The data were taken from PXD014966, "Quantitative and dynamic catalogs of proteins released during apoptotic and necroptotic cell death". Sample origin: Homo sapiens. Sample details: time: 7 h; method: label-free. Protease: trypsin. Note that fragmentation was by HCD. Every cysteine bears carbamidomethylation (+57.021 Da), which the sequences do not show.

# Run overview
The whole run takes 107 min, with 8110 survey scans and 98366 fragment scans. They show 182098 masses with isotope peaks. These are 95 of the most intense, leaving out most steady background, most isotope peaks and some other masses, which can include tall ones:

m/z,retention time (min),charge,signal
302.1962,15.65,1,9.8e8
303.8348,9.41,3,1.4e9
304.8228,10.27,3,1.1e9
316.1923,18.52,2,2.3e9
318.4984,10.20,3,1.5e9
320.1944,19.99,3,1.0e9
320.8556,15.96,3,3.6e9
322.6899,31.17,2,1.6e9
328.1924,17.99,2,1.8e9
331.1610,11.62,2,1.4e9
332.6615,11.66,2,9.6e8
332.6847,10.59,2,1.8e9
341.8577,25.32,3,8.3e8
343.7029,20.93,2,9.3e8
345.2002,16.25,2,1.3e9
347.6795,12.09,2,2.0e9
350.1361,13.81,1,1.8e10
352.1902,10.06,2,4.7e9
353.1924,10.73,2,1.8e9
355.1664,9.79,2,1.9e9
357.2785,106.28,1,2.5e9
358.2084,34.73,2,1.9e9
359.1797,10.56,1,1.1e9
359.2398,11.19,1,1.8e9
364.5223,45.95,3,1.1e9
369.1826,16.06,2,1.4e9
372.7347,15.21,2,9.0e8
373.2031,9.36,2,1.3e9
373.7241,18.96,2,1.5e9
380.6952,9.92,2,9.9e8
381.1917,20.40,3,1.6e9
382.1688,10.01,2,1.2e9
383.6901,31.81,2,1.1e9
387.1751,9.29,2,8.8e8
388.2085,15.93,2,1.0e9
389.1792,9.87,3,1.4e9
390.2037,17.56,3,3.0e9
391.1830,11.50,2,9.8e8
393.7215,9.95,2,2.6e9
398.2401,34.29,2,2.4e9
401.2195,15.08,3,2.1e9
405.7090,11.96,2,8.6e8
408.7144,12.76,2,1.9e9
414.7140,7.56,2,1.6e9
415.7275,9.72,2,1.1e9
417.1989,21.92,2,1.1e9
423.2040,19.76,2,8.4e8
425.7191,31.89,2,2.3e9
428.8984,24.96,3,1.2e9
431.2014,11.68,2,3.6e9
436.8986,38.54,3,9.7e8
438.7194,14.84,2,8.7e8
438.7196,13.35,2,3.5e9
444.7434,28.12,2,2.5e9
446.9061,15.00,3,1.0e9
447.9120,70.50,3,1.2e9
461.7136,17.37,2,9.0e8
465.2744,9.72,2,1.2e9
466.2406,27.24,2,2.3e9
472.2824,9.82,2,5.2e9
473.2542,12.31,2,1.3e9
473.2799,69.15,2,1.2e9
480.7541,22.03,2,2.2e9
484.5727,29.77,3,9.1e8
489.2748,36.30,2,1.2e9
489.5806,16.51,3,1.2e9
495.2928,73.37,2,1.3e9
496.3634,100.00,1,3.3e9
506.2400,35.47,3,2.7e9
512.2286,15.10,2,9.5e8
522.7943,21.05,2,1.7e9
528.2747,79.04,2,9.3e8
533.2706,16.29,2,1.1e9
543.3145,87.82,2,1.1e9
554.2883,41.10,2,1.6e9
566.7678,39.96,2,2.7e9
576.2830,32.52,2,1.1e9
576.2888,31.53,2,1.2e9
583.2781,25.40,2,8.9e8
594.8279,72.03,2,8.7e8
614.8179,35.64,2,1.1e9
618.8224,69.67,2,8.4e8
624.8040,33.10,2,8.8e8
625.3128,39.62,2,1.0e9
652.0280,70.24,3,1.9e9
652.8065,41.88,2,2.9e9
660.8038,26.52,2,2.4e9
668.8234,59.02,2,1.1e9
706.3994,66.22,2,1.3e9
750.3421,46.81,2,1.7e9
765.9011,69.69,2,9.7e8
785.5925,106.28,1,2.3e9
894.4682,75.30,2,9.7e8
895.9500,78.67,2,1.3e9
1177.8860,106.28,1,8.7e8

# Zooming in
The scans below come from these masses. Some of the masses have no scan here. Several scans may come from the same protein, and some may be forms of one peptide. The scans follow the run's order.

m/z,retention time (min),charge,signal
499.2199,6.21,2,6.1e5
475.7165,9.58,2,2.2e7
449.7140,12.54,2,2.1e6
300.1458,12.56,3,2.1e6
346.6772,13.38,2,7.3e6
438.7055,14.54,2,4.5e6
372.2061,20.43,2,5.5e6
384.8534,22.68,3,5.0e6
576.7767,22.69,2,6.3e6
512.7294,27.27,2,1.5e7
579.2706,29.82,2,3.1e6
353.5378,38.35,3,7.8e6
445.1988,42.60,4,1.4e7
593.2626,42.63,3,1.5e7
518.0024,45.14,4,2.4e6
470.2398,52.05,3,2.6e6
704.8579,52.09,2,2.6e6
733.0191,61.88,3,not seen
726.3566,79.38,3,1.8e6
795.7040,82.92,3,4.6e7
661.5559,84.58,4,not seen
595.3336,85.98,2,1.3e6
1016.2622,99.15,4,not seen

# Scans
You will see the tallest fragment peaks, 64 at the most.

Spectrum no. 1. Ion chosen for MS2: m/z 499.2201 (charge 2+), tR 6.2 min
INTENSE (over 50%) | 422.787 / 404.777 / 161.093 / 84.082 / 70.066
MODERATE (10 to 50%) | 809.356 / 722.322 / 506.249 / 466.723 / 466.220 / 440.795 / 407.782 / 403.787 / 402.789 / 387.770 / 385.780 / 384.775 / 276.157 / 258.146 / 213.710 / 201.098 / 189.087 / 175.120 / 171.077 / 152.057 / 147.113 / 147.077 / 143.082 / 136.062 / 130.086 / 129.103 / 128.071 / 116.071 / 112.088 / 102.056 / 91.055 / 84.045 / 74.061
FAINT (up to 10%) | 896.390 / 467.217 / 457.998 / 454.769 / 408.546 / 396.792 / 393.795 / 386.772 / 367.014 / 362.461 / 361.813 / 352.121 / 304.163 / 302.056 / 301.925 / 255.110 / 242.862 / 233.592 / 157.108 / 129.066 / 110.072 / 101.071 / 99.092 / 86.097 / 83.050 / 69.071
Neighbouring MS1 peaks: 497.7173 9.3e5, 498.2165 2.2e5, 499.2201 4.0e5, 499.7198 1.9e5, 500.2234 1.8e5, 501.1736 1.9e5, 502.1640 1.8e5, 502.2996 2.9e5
Candidate: TSSSETEEK [0.99]
Protein: CD2-associated protein (CD2AP, Q9Y5K6)
Peak labels: 74.061 -> a1; 84.045 -> imm. E-H2O; 84.082 -> imm. K-NH3; 102.056 -> imm. E; 129.103 -> y1-H2O; 130.086 -> y1-NH3; 147.113 -> y1; 161.093 -> a2; 171.077 -> b2-H2O; 189.087 -> b2; 258.146 -> y2-H2O; 276.157 -> y2; 506.249 -> y4; 722.322 -> y6; 809.356 -> y7; 896.390 -> y8

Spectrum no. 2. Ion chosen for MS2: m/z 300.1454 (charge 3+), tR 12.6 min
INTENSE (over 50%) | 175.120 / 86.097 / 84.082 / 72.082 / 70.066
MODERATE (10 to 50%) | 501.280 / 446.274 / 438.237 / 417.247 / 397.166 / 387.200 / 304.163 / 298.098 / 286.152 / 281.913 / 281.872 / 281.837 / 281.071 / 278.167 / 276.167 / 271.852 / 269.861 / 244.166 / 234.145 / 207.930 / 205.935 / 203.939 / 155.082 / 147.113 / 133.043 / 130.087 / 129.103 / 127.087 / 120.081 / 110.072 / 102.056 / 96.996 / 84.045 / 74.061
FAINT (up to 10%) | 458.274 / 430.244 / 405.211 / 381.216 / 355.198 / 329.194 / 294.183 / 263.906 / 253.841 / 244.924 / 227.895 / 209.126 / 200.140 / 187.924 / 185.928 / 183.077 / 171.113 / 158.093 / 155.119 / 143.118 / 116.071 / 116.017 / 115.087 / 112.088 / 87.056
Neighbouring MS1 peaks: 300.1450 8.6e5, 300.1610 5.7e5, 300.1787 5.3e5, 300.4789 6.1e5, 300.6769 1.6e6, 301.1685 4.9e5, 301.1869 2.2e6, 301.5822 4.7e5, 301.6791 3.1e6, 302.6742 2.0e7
Candidate: CHVPETR [0.95]
Protein: Thimet oligopeptidase (THOP1, P52888)
Peak labels: 70.066 -> imm. P; 72.082 -> imm. V; 74.061 -> imm. T; 84.045 -> imm. E-H2O; 102.056 -> imm. E; 110.072 -> imm. H; 112.088 -> imm. R-NH3; 133.043 -> a1; 158.093 -> y1-NH3; 175.120 -> y1; 276.167 -> y2; 298.098 -> b2; 387.200 -> y3-H2O; 397.166 -> b3; 405.211 -> y3

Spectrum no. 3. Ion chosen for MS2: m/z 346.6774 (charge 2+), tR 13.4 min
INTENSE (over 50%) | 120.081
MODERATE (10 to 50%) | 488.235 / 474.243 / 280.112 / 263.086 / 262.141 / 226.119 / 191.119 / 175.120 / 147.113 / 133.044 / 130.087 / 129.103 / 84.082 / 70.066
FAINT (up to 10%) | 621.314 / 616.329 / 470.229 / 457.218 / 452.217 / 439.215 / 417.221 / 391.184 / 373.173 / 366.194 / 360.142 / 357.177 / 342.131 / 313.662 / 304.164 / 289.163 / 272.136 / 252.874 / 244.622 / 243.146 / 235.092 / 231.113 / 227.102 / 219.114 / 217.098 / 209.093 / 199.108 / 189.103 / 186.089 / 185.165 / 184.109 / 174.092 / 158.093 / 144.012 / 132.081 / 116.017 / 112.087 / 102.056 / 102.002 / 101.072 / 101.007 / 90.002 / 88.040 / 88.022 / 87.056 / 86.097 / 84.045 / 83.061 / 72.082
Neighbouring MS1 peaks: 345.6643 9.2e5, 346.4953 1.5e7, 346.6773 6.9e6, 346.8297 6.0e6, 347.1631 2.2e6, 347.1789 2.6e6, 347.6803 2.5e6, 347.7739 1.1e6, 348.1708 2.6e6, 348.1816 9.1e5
Candidate: AFGQGGR [0.95]
Protein: DCC-interacting protein 13-alpha (APPL1, Q9UKG1)
Peak labels: 84.045 -> imm. Q-NH3; 101.072 -> imm. Q; 112.087 -> imm. R-NH3; 120.081 -> imm. F; 158.093 -> y1-NH3; 175.120 -> y1; 191.119 -> a2; 219.114 -> b2; 272.136 -> y3-NH3; 289.163 -> y3; 417.221 -> y4; 457.218 -> y5-NH3; 474.243 -> y5; 621.314 -> y6

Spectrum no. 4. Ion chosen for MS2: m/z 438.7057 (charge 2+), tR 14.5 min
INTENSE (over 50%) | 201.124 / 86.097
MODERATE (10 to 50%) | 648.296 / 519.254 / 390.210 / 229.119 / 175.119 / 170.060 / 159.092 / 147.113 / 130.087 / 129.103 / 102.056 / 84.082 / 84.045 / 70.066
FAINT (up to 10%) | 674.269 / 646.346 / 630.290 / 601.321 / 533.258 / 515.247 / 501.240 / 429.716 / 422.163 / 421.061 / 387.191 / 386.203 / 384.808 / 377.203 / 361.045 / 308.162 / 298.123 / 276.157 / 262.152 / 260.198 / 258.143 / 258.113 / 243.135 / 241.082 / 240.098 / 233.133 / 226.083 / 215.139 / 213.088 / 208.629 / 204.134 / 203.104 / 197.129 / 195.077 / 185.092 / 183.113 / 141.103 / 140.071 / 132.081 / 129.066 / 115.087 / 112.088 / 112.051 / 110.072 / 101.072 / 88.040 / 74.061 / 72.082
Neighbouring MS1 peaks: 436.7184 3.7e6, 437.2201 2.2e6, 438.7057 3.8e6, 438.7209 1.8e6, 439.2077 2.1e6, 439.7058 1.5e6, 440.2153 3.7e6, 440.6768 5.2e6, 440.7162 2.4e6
Candidate: DLEEQSR [0.98]
Protein: DCC-interacting protein 13-alpha (APPL1, Q9UKG1)
Peak labels: 84.045 -> imm. E-H2O; 86.097 -> imm. L/I; 88.040 -> a1; 101.072 -> imm. Q; 102.056 -> imm. E; 112.088 -> imm. R-NH3; 175.119 -> y1; 201.124 -> a2; 215.139 -> int LE-CO; 229.119 -> b2; 243.135 -> int LE; 262.152 -> y2; 390.210 -> y3; 501.240 -> y4-H2O; 519.254 -> y4; 630.290 -> y5-H2O; 648.296 -> y5

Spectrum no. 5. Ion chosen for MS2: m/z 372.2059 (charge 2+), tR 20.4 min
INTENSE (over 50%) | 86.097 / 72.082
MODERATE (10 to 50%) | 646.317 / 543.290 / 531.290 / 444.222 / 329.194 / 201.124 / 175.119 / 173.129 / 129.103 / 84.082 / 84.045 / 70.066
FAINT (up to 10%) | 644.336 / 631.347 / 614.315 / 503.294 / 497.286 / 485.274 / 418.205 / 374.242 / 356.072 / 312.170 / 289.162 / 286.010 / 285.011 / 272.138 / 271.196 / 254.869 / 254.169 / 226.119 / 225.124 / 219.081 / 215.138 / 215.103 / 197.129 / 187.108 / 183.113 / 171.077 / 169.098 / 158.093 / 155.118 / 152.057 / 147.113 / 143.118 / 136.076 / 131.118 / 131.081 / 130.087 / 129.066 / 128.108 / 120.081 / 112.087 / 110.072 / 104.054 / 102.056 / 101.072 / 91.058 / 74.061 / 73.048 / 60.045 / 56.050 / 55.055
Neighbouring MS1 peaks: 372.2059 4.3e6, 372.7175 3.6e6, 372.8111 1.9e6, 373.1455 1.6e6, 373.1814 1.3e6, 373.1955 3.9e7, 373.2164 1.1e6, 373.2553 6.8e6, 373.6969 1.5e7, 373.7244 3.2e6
Candidate: VTVDGPR [0.99]
Protein: Runt-related transcription factor 3 (RUNX3, Q13761) (or a close relative)
Peak labels: 70.066 -> imm. P; 72.082 -> imm. V; 74.061 -> imm. T; 112.087 -> imm. R-NH3; 158.093 -> y1-NH3; 173.129 -> a2; 175.119 -> y1; 183.113 -> b2-H2O; 187.108 -> int VD-CO; 201.124 -> b2; 215.103 -> int VD; 312.170 -> y3-NH3; 329.194 -> y3; 444.222 -> y4; 543.290 -> y5; 644.336 -> y6

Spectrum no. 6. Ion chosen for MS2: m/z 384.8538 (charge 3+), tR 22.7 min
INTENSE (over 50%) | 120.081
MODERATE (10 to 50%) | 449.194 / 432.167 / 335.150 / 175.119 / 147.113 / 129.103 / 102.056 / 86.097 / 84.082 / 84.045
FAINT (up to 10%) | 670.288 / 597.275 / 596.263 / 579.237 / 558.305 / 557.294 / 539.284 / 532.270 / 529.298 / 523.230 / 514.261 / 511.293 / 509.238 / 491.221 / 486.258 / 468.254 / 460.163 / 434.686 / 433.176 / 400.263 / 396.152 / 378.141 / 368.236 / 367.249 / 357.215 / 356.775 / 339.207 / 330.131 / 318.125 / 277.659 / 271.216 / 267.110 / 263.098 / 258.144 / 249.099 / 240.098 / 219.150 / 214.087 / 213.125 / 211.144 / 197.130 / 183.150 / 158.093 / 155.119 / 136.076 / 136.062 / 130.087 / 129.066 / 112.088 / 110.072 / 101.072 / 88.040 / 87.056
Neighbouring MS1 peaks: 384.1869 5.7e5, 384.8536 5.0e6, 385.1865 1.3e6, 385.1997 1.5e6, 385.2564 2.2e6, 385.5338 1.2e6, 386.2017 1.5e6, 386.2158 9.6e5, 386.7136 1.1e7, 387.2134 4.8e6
Candidate: KVEEAFNCR [0.99]
Protein: Thimet oligopeptidase (THOP1, P52888)
Peak labels: 84.045 -> imm. E-H2O; 84.082 -> imm. K-NH3; 87.056 -> imm. N; 102.056 -> imm. E; 112.088 -> imm. R-NH3; 120.081 -> imm. F; 158.093 -> y1-NH3; 175.119 -> y1; 211.144 -> b2-NH3; 318.125 -> y2-NH3; 330.131 -> int EEA; 335.150 -> y2; 339.207 -> b3-H2O; 357.215 -> b3; 432.167 -> y3-NH3; 449.194 -> y3; 486.258 -> b4; 529.298 -> a5; 539.284 -> b5-H2O; 557.294 -> b5; 579.237 -> y4-NH3; 596.263 -> y4

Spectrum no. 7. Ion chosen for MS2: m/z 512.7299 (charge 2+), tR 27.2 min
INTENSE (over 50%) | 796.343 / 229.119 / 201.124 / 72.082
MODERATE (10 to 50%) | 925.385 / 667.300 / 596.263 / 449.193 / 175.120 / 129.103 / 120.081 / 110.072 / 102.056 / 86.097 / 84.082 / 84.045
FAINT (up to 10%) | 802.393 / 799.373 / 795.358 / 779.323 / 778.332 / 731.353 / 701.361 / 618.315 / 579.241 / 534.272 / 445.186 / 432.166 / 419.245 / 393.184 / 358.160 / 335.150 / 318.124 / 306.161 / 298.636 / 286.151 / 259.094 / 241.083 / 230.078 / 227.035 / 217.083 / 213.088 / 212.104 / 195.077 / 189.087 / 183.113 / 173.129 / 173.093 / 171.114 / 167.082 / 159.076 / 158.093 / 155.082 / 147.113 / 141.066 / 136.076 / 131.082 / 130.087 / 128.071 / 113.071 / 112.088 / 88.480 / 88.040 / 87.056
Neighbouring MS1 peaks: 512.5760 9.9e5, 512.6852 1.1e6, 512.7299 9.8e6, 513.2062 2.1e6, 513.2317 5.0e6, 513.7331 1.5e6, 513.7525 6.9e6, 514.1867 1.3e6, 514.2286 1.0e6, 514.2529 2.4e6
Compared with scan 6, the neutral mass is about 128.09 Da lighter. Shared peaks include that scan's y1, y2, y3 and y4. Shifted by that mass: scan 6's b3 to 229.119 (b2 here), b4 to 358.160 (b3 here).
Candidate: VEEAFNCR [0.99]
Protein: Thimet oligopeptidase (THOP1, P52888)
Peak labels: 72.082 -> imm. V; 84.045 -> imm. E-H2O; 87.056 -> imm. N; 102.056 -> imm. E; 112.088 -> imm. R-NH3; 120.081 -> imm. F; 158.093 -> y1-NH3; 175.120 -> y1; 201.124 -> a2; 229.119 -> b2; 241.083 -> int EE-H2O; 259.094 -> int EE; 298.636 -> y4(2+); 318.124 -> y2-NH3; 335.150 -> y2; 358.160 -> b3; 432.166 -> y3-NH3; 449.193 -> y3; 579.241 -> y4-NH3; 596.263 -> y4; 667.300 -> y5; 778.332 -> y6-H2O; 779.323 -> y6-NH3; 796.343 -> y6; 925.385 -> y7

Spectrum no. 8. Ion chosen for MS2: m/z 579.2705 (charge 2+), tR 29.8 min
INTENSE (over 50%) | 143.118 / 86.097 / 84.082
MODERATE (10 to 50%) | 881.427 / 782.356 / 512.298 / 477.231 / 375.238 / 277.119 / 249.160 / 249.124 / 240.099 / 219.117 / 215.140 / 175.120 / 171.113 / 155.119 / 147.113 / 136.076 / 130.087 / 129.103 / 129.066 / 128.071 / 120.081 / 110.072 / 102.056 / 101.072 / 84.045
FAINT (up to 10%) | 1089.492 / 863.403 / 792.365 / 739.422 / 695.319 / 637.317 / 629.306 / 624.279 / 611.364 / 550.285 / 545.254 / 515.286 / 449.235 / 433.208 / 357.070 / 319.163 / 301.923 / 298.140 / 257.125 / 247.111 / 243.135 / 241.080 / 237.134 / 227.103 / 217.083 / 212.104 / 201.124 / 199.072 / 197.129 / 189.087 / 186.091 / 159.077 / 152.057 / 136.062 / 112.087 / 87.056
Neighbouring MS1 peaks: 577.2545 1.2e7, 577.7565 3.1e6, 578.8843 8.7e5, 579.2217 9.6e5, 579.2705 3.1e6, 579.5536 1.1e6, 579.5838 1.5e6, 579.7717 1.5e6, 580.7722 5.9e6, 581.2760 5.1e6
Candidate: FEVSADSSTSK [0.99]
Protein: Breast cancer type 1 susceptibility protein (BRCA1, P38398)
Peak labels: 84.045 -> imm. E-H2O; 84.082 -> imm. K-NH3; 102.056 -> imm. E; 120.081 -> imm. F; 129.103 -> y1-H2O; 130.087 -> y1-NH3; 147.113 -> y1; 249.124 -> a2; 277.119 -> b2; 624.279 -> y6; 695.319 -> y7; 782.356 -> y8; 863.403 -> y9-H2O; 881.427 -> y9

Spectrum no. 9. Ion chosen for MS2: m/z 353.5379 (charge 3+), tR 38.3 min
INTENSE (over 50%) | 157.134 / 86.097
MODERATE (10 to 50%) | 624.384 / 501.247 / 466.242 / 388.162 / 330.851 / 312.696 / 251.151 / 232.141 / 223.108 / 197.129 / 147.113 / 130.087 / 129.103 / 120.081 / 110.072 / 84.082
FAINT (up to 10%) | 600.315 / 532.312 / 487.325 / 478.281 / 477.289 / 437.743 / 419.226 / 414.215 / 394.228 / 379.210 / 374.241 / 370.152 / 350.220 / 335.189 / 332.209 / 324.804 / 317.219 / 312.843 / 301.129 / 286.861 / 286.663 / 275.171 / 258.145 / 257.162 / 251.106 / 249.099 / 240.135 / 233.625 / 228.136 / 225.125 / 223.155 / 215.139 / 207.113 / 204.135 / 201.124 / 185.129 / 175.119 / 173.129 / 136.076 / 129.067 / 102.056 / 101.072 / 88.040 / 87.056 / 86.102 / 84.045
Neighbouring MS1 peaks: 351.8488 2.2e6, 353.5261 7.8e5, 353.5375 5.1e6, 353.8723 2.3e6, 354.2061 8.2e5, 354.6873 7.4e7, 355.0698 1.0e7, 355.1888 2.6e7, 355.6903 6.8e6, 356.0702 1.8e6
Candidate: AISYHLVQK [0.99]
Protein: FAST kinase domain-containing protein 4 (TBRG4, Q969Z0)
Peak labels: 84.045 -> imm. Q-NH3; 84.082 -> imm. K-NH3; 86.097 -> imm. L/I; 101.072 -> imm. Q; 110.072 -> imm. H; 129.103 -> y1-H2O; 130.087 -> y1-NH3; 136.076 -> imm. Y; 147.113 -> y1; 157.134 -> a2; 173.129 -> int IS-CO; 185.129 -> b2; 201.124 -> int IS; 223.108 -> int SY-CO; 223.155 -> int HL-CO; 228.136 -> int VQ; 251.106 -> int SY; 251.151 -> int HL; 257.162 -> y2-H2O; 258.145 -> y2-NH3; 275.171 -> y2; 301.129 -> int YH; 312.696 -> y5(2+); 350.220 -> int HLV; 370.152 -> int SYH-H2O; 374.241 -> y3; 388.162 -> int SYH; 394.228 -> y6(2+); 414.215 -> int YHL; 437.743 -> y7(2+); 478.281 -> int HLVQ; 487.325 -> y4; 501.247 -> int ISYH; 624.384 -> y5

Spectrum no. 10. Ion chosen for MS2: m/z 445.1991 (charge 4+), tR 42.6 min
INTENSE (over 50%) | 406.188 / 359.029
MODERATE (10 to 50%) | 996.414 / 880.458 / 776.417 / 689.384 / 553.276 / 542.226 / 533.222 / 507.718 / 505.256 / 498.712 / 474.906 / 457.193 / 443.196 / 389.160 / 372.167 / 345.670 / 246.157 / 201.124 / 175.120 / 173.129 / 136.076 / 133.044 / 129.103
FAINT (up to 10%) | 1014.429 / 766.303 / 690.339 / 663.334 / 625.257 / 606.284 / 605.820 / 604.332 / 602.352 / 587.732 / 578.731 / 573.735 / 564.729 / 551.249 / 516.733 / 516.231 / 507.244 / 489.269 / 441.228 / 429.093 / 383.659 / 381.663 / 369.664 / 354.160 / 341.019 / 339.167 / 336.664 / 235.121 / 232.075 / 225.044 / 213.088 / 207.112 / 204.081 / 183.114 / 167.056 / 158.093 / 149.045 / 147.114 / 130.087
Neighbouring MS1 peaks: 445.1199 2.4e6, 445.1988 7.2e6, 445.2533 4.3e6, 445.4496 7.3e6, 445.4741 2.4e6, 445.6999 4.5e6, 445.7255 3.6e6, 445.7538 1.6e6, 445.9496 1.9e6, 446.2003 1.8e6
Candidate: AYHPHCFTCVVCAR [0.99]
Protein: Zyxin (ZYX, Q15942)
Peak labels: 133.044 -> imm. C(cam); 136.076 -> imm. Y; 158.093 -> y1-NH3; 175.120 -> y1; 204.081 -> int CA-CO; 207.112 -> a2; 232.075 -> int CA; 235.121 -> int HP; 246.157 -> y2; 354.160 -> b3-H2O; 372.167 -> b3; 383.659 -> b6(2+); 389.160 -> y3-NH3; 406.188 -> y3; 457.193 -> b7(2+); 498.712 -> b8-H2O(2+); 505.256 -> y4; 507.718 -> b8(2+); 578.731 -> b9-H2O(2+); 587.732 -> b9(2+); 606.284 -> b5; 766.303 -> b6; 996.414 -> b8-H2O; 1014.429 -> b8

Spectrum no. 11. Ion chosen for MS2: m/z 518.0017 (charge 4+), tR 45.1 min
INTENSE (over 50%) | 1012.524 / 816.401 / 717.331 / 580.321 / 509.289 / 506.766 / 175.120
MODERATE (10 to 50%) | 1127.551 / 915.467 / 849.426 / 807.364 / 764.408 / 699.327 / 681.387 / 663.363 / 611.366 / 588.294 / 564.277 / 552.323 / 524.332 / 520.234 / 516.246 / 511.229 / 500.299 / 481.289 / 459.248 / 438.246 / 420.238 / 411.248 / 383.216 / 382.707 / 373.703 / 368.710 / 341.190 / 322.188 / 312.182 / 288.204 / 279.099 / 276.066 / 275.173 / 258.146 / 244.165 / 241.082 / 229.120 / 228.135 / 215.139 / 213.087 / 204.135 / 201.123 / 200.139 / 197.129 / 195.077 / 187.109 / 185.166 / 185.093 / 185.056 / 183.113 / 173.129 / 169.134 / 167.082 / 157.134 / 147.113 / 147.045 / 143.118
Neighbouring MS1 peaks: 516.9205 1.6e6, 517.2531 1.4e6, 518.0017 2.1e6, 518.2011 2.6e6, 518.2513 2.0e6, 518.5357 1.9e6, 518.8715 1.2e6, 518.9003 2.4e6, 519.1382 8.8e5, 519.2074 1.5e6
Candidate: RPPSAATTCDPVVEEHFR [0.99]
Protein: Transcription cofactor vestigial-like protein 4 (VGLL4, Q14135)
Peak labels: 167.082 -> int PS-H2O; 169.134 -> int PV-CO; 175.120 -> y1; 185.093 -> int PS; 197.129 -> int PV; 201.123 -> int VE-CO; 213.087 -> int DP; 229.120 -> int VE; 276.066 -> int CD; 322.188 -> y2; 341.190 -> b7(2+); 382.707 -> b8-H2O(2+); 420.238 -> b4-H2O; 438.246 -> b4; 459.248 -> y3; 481.289 -> a5; 506.766 -> y8(2+); 509.289 -> b5; 520.234 -> b10-H2O(2+); 564.277 -> y9(2+); 580.321 -> b6; 588.294 -> y4; 663.363 -> b7-H2O; 699.327 -> y5-H2O; 717.331 -> y5; 764.408 -> b8-H2O; 807.364 -> y14-H2O(2+); 816.401 -> y6; 915.467 -> y7; 1012.524 -> y8; 1127.551 -> y9

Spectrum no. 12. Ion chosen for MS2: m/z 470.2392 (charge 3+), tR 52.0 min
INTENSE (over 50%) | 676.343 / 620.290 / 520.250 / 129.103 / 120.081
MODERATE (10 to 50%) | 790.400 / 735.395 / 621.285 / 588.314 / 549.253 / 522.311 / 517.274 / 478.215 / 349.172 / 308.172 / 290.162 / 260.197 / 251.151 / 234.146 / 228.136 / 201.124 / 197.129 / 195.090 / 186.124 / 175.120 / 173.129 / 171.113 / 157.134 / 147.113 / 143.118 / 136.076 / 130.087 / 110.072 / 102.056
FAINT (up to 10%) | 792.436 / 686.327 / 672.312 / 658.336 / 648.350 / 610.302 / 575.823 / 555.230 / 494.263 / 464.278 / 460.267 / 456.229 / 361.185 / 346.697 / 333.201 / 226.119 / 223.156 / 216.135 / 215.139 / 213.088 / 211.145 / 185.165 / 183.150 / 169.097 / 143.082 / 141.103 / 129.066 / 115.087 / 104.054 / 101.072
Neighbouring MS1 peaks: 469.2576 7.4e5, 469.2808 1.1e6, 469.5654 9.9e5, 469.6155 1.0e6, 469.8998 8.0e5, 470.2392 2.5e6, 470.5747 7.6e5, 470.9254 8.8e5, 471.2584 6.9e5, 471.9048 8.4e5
Candidate: HGLPDVGLAAEDSK [0.99]
Protein: SH3 domain-binding protein 2 (SH3BP2, P78314)
Peak labels: 102.056 -> imm. E; 110.072 -> imm. H; 115.087 -> int AA-CO; 129.103 -> y1-H2O; 130.087 -> y1-NH3; 143.082 -> int AA; 143.118 -> int GL-CO; 147.113 -> y1; 171.113 -> int GL; 183.150 -> int LP-CO; 195.090 -> b2; 211.145 -> int LP; 213.088 -> int PD; 216.135 -> y2-H2O; 234.146 -> y2; 290.162 -> b3-H2O; 308.172 -> b3; 349.172 -> y3; 478.215 -> y4; 520.250 -> b5; 549.253 -> y5; 620.290 -> y6; 648.350 -> a7; 658.336 -> b7-H2O; 676.343 -> b7; 790.400 -> y8

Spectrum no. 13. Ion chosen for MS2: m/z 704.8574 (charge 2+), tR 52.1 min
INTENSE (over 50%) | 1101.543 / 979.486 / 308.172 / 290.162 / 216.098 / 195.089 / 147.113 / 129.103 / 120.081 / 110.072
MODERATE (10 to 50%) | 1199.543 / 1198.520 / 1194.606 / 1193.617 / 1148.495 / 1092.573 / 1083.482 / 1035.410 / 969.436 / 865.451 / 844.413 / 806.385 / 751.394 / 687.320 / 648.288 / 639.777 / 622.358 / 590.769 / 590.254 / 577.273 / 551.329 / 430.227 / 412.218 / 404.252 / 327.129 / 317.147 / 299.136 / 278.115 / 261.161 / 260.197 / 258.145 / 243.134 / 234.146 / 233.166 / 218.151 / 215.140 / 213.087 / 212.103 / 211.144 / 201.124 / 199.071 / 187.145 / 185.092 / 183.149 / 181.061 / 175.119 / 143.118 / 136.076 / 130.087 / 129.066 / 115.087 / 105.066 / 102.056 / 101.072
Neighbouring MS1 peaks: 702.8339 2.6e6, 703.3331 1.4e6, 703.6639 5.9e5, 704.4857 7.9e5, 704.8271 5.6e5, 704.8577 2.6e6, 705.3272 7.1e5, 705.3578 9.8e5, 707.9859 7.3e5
Candidate: SQTINNEAFSGIK [0.90]
Peak labels: 101.072 -> imm. Q; 102.056 -> imm. E; 120.081 -> imm. F; 129.103 -> y1-H2O; 130.087 -> y1-NH3; 147.113 -> y1; 199.071 -> b2-NH3; 216.098 -> b2; 258.145 -> int SGI; 260.197 -> y2; 299.136 -> b3-H2O; 317.147 -> b3; 404.252 -> y4; 412.218 -> b4-H2O; 430.227 -> b4; 622.358 -> y6; 751.394 -> y7; 865.451 -> y8; 979.486 -> y9; 1092.573 -> y10; 1193.617 -> y11
Likely interfering peptide: LPDNYTQDTWR (2+, m/z 704.83): 175.119 -> y1; 211.144 -> b2; 577.273 -> y4; 806.385 -> y6; 1083.482 -> y8; 1198.520 -> y9

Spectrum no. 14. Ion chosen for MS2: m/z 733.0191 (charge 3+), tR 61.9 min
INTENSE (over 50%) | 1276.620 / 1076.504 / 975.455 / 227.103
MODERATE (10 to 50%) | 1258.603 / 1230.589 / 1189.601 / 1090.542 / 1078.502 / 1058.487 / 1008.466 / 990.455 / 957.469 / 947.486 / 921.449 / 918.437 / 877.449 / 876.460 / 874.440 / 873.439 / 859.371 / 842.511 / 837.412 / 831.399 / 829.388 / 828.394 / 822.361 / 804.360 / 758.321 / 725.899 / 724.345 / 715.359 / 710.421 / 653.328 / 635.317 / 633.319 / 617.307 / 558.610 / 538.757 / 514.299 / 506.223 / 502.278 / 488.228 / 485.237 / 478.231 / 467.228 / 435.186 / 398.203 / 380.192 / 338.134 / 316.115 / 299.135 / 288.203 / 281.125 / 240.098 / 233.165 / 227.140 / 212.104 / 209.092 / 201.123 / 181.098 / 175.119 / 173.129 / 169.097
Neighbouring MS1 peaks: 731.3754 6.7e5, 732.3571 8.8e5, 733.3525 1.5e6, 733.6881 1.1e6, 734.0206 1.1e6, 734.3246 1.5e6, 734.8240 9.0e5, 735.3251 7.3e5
Candidate: EPEPAPNSVSITGSVDDHFAK [0.99]
Protein: Transcription cofactor vestigial-like protein 4 (VGLL4, Q14135)
Peak labels: 169.097 -> int PA; 201.123 -> y2-NH3; 209.092 -> b2-H2O; 212.104 -> int PN; 227.103 -> b2; 281.125 -> int PNS-H2O; 299.135 -> int PNS; 338.134 -> b3-H2O; 380.192 -> int PAPN; 398.203 -> int PNSV; 435.186 -> b4-H2O; 467.228 -> int PAPNS; 485.237 -> int PNSVS; 488.228 -> y9(2+); 502.278 -> y4; 506.223 -> b5-H2O; 538.757 -> y10(2+); 617.307 -> y5; 804.360 -> b8-H2O; 822.361 -> b8; 831.399 -> y7; 837.412 -> y16(2+); 918.437 -> y8; 975.455 -> y9; 990.455 -> b19(2+); 1008.466 -> b10; 1058.487 -> y10-H2O; 1076.504 -> y10; 1258.603 -> y12-H2O; 1276.620 -> y12

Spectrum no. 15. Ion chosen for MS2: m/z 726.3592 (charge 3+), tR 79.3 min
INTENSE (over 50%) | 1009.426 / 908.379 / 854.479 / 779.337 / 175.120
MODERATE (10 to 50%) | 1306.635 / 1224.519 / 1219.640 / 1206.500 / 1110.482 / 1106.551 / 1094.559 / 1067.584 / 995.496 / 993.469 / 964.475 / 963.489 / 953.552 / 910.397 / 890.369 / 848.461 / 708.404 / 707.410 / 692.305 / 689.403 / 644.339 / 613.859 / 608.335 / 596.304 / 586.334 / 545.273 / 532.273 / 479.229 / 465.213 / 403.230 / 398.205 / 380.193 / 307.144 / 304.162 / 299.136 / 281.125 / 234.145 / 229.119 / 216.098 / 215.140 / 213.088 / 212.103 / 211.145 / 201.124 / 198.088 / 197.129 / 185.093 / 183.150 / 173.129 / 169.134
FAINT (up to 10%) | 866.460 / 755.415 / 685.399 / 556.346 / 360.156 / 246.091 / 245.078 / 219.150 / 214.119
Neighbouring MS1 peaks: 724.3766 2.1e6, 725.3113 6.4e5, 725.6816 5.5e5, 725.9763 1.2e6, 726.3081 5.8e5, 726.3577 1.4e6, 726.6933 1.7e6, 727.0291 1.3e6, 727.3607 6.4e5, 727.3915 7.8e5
Candidate: VPLPNSVFVNTTESCEVER [0.99]
Protein: SH3 domain-binding protein 2 (SH3BP2, P78314)
Peak labels: 169.134 -> a2; 175.120 -> y1; 183.150 -> int PL-CO; 197.129 -> b2; 198.088 -> int NT-H2O; 201.124 -> int EV-CO; 211.145 -> int PL; 212.103 -> int PN; 214.119 -> int VN; 216.098 -> int NT; 229.119 -> int EV; 281.125 -> int PNS-H2O; 299.136 -> int PNS; 304.162 -> y2; 398.205 -> int PNSV; 403.230 -> y3; 532.273 -> y4; 545.273 -> int PNSVF; 644.339 -> int PNSVFV; 689.403 -> b7-H2O; 692.305 -> y5; 707.410 -> b7; 779.337 -> y6; 854.479 -> b8; 890.369 -> y7-H2O; 908.379 -> y7; 953.552 -> b9; 1009.426 -> y8; 1067.584 -> b10; 1110.482 -> y9; 1206.500 -> y10-H2O; 1224.519 -> y10

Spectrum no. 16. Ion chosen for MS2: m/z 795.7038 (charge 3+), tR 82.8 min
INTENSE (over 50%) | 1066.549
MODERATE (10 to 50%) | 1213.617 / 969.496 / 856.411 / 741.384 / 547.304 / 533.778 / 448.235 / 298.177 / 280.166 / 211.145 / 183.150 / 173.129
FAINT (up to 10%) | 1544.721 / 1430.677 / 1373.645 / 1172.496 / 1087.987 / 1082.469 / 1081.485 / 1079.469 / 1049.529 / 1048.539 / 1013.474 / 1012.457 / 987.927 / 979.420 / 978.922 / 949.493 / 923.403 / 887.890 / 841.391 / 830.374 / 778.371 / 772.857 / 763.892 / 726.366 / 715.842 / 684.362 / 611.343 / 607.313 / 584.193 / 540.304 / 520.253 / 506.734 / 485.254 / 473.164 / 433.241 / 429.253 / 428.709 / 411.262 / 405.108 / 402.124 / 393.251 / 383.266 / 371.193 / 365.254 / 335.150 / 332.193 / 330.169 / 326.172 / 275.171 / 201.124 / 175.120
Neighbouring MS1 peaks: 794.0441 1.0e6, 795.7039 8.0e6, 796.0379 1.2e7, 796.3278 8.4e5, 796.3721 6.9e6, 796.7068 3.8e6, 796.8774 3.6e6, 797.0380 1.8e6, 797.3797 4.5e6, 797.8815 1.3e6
Candidate: PLSIEADDNGCFPLDGHVLCR [0.99]
Protein: Zyxin (ZYX, Q15942)
Peak labels: 173.129 -> int LS-CO; 175.120 -> y1; 183.150 -> a2; 201.124 -> int LS; 211.145 -> b2; 280.166 -> b3-H2O; 298.177 -> b3; 326.172 -> int PLD; 330.169 -> int SIE; 335.150 -> y2; 371.193 -> y6(2+); 383.266 -> a4; 393.251 -> b4-H2O; 402.124 -> int DDNG; 411.262 -> b4; 428.709 -> y7(2+); 448.235 -> y3; 485.254 -> y8(2+); 520.253 -> int PLDGH; 533.778 -> y9(2+); 540.304 -> b5; 547.304 -> y4; 607.313 -> y10(2+); 611.343 -> b6; 684.362 -> y5; 715.842 -> y12(2+); 726.366 -> b7; 741.384 -> y6; 772.857 -> y13(2+); 830.374 -> y14(2+); 841.391 -> b8; 856.411 -> y7; 887.890 -> y15(2+); 923.403 -> y16(2+); 969.496 -> y8; 978.922 -> y17-H2O(2+); 979.420 -> y17-NH3(2+); 987.927 -> y17(2+); 1012.457 -> b10; 1048.539 -> y9-H2O; 1049.529 -> y9-NH3; 1066.549 -> y9; 1079.469 -> y19-NH3(2+); 1087.987 -> y19(2+); 1172.496 -> b11; 1213.617 -> y10; 1373.645 -> y11; 1430.677 -> y12; 1544.721 -> y13

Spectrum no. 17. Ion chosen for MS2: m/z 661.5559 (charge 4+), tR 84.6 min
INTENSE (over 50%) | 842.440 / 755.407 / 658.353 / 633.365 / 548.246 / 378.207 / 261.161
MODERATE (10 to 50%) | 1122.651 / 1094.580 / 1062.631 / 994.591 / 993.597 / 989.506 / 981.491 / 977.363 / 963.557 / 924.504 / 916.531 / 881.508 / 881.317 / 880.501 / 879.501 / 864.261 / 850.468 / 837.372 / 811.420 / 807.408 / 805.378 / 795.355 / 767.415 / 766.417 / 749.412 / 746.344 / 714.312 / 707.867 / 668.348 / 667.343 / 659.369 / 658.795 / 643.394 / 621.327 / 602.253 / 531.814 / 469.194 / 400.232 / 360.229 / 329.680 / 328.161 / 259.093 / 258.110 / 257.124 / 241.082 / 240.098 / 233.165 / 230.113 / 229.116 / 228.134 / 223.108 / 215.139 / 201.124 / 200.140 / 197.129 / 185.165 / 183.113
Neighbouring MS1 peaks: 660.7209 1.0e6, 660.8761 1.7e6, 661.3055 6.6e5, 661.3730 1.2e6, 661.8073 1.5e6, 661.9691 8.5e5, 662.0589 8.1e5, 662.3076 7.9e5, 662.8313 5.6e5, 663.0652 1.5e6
Candidate: EVEELEQLTQQLM[Oxidation]QDM[Oxidation]EHPQR [0.90]
Protein: Zyxin (ZYX, Q15942)
Peak labels: 201.124 -> a2; 229.116 -> b2; 400.232 -> y3; 469.194 -> b4-H2O; 602.253 -> y9(2+); 658.795 -> y10(2+); 714.312 -> y11-NH3(2+); 795.355 -> y6-H2O; 805.378 -> y13-CH4SO(2+); 837.372 -> y13(2+)
Likely interfering peptide: GAAGALLVYDITR (2+, m/z 660.37): 257.124 -> b4; 328.161 -> b5; 667.343 -> y5; 766.417 -> y6; 879.501 -> y7

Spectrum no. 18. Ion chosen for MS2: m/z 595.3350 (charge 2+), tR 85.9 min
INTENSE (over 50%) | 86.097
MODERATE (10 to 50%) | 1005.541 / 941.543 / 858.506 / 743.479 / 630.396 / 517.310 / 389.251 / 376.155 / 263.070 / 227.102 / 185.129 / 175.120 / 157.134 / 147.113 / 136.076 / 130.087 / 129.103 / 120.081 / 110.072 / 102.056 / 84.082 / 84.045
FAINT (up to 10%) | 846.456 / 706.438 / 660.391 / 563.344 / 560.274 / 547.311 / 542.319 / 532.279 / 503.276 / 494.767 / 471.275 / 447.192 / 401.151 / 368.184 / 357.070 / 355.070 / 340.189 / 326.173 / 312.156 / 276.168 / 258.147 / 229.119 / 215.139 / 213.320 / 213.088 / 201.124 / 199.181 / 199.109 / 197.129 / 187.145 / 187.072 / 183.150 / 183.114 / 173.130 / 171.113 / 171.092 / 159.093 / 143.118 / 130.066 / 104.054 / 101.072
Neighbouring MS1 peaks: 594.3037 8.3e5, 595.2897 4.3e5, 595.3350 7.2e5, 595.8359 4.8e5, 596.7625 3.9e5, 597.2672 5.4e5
Candidate: ALM[Oxidation]DLLQLTR [0.99]
Protein: Kinesin-like protein KIF22 (KIF22, Q14807)
Peak labels: 84.045 -> imm. Q-NH3; 86.097 -> imm. L/I; 101.072 -> imm. Q; 104.054 -> imm. M; 157.134 -> a2; 175.120 -> y1; 185.129 -> b2; 187.145 -> int LT-CO; 197.129 -> int LT-H2O; 201.124 -> int DL-CO; 215.139 -> int LT; 229.119 -> int DL; 263.070 -> int M[Oxidation]D; 276.168 -> y2; 376.155 -> int LM[Oxidation]D; 389.251 -> y3; 447.192 -> b4; 471.275 -> y8-CH4SO(2+); 494.767 -> y8-NH3(2+); 503.276 -> y8(2+); 517.310 -> y4; 532.279 -> a5; 560.274 -> b5; 630.396 -> y5; 743.479 -> y6; 858.506 -> y7; 941.543 -> y8-CH4SO; 1005.541 -> y8

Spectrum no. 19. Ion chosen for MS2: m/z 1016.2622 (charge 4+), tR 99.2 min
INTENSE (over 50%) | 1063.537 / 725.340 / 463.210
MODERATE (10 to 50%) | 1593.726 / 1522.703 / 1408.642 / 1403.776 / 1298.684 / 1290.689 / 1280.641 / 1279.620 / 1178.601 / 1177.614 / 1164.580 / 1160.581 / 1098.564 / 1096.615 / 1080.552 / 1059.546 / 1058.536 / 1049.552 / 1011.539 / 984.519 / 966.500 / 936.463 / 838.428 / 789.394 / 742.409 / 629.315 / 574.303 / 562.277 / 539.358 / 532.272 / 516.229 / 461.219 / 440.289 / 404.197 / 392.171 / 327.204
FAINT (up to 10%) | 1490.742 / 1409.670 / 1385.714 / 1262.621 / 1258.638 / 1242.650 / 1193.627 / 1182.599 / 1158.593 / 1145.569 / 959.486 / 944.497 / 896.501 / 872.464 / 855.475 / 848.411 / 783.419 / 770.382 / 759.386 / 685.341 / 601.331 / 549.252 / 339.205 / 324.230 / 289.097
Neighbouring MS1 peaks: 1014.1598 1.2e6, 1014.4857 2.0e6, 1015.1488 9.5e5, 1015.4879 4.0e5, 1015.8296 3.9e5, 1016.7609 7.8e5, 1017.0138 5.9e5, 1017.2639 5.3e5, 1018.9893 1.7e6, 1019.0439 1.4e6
Candidate: NLVLVDELDSLSPILFCQIADLANEDTPQLYVACGR [0.99]
Protein: Splicing factor 3B subunit 3 (SF3B3, Q15393)
Peak labels: 289.097 -> int CQ; 324.230 -> int PIL; 327.204 -> b3; 339.205 -> int PQL; 392.171 -> y3; 440.289 -> b4; 463.210 -> y4; 532.272 -> y9(2+); 539.358 -> b5; 549.252 -> int LFCQ; 562.277 -> y5; 601.331 -> int PQLYV; 725.340 -> y6; 759.386 -> int PILFCQ; 783.419 -> b7; 838.428 -> y7; 896.501 -> b8; 959.486 -> y34(4+); 966.500 -> y8; 1011.539 -> b9; 1063.537 -> y9; 1080.552 -> b10-H2O; 1098.564 -> b10; 1164.580 -> y10; 1193.627 -> b11-H2O; 1279.620 -> y11; 1298.684 -> b12; 1408.642 -> y12; 1522.703 -> y13; 1593.726 -> y14
Likely interfering peptide: DVTEALILQLFSQIGPCK (2+, m/z 1016.55): 404.197 -> y3; 461.219 -> y4; 516.229 -> b5; 574.303 -> y5; 629.315 -> b6; 789.394 -> y7; 936.463 -> y8; 1049.552 -> y9; 1290.689 -> y11; 1403.776 -> y12

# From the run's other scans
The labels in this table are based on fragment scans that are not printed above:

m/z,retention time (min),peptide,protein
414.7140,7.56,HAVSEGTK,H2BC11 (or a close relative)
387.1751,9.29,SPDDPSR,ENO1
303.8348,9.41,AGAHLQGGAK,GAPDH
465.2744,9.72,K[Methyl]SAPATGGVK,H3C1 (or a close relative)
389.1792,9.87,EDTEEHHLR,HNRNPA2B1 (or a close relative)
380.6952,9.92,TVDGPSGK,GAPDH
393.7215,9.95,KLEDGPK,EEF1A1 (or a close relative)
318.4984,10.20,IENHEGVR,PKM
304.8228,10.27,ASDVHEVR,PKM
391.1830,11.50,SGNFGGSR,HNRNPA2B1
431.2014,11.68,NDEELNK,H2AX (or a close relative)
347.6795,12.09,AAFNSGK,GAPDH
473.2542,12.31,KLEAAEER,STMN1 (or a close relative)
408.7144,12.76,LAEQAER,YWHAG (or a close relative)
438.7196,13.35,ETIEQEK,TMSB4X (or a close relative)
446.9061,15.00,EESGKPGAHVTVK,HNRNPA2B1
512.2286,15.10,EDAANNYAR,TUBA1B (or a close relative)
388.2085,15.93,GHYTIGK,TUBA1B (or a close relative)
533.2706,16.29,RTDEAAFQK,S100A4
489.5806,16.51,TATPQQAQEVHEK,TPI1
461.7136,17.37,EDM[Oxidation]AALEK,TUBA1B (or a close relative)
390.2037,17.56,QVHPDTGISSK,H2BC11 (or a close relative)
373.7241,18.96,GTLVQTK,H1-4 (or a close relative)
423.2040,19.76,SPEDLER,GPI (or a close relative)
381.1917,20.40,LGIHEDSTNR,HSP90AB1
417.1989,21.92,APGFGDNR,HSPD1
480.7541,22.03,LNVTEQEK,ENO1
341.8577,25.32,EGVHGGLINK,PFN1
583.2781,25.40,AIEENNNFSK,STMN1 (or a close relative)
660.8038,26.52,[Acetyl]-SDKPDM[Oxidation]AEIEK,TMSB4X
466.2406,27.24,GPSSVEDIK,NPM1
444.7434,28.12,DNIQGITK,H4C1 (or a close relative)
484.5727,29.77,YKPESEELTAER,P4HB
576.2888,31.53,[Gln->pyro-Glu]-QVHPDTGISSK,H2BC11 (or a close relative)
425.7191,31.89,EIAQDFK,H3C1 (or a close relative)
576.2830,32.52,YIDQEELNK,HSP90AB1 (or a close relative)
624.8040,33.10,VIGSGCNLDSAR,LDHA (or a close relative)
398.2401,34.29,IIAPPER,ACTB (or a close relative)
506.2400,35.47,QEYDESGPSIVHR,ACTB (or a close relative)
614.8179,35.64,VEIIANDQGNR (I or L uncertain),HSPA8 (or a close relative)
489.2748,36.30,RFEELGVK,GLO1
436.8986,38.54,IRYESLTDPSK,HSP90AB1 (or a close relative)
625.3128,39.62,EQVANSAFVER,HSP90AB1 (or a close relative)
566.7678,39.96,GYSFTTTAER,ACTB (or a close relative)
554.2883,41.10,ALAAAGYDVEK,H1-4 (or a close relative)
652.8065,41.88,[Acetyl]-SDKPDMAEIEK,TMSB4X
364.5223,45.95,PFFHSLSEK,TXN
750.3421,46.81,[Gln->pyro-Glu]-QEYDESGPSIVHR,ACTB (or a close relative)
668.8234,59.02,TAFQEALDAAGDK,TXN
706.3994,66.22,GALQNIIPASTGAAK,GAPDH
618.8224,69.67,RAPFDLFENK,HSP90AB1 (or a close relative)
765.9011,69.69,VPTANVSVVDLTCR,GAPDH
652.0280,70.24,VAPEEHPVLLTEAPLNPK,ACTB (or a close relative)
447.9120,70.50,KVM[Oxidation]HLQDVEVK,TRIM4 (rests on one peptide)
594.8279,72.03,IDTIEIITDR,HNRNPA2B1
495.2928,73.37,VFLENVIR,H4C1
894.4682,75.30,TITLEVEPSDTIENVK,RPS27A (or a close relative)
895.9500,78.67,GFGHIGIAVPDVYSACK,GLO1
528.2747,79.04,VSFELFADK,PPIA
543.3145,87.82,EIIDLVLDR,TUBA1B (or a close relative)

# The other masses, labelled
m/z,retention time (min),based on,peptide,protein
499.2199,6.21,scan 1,TSSSETEEK,CD2AP
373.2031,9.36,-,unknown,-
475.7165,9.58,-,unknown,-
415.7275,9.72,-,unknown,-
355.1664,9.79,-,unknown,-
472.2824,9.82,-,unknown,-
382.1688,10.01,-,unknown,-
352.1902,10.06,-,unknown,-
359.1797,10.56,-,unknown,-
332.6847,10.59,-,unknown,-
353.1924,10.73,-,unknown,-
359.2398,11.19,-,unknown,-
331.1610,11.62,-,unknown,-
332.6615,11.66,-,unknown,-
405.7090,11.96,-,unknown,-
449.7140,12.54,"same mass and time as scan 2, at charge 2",CHVPETR,THOP1
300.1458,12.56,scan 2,CHVPETR,THOP1
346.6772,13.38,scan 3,AFGQGGR,APPL1
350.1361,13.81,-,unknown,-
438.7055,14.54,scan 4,DLEEQSR,APPL1
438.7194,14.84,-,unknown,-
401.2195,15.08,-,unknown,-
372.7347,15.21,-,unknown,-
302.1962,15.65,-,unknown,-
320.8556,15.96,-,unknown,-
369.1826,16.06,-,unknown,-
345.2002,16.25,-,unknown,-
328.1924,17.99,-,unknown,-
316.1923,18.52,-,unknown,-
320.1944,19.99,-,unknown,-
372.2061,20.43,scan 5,VTVDGPR,RUNX3 (or a close relative)
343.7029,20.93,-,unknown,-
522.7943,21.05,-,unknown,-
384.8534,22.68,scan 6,KVEEAFNCR,THOP1
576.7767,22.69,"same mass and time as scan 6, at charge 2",KVEEAFNCR,THOP1
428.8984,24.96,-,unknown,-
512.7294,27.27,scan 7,VEEAFNCR,THOP1
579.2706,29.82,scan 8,FEVSADSSTSK,BRCA1
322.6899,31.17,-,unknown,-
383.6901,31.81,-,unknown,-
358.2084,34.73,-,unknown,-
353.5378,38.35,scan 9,AISYHLVQK,TBRG4
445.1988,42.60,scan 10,AYHPHCFTCVVCAR,ZYX
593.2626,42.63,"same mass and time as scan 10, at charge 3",AYHPHCFTCVVCAR,ZYX
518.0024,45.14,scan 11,RPPSAATTCDPVVEEHFR,VGLL4
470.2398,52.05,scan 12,HGLPDVGLAAEDSK,SH3BP2
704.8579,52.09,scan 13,SQTINNEAFSGIK,-
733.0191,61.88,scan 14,EPEPAPNSVSITGSVDDHFAK,VGLL4
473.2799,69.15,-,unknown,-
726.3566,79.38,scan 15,VPLPNSVFVNTTESCEVER,SH3BP2
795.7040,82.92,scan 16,PLSIEADDNGCFPLDGHVLCR,ZYX
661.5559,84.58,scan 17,EVEELEQLTQQLM[Oxidation]QDM[Oxidation]EHPQR,ZYX
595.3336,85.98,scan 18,ALM[Oxidation]DLLQLTR,KIF22
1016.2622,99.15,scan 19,NLVLVDELDSLSPILFCQIADLANEDTPQLYVACGR,SF3B3
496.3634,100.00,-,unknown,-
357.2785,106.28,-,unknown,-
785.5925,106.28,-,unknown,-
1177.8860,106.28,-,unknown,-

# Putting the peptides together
- Scans 2, 6 and 7: 3 peptides of Thimet oligopeptidase (THOP1, P52888). These scans cover residues 231-237 and 239-247 of its 689 residues.
- Scans 3 and 4: 2 peptides of DCC-interacting protein 13-alpha (APPL1, Q9UKG1). These scans cover residues 471-477 and 662-668 of its 709 residues.
- Scans 10, 16 and 17: 3 peptides of Zyxin (ZYX, Q15942). These scans cover residues 355-375, 462-475 and 543-563 of its 572 residues.
- Scans 11 and 14: 2 peptides of Transcription cofactor vestigial-like protein 4 (VGLL4, Q14135). These scans cover residues 197-214 and 223-243 of its 290 residues.
- Scans 12 and 15: 2 peptides of SH3 domain-binding protein 2 (SH3BP2, P78314). These scans cover residues 242-255 and 451-469 of its 561 residues.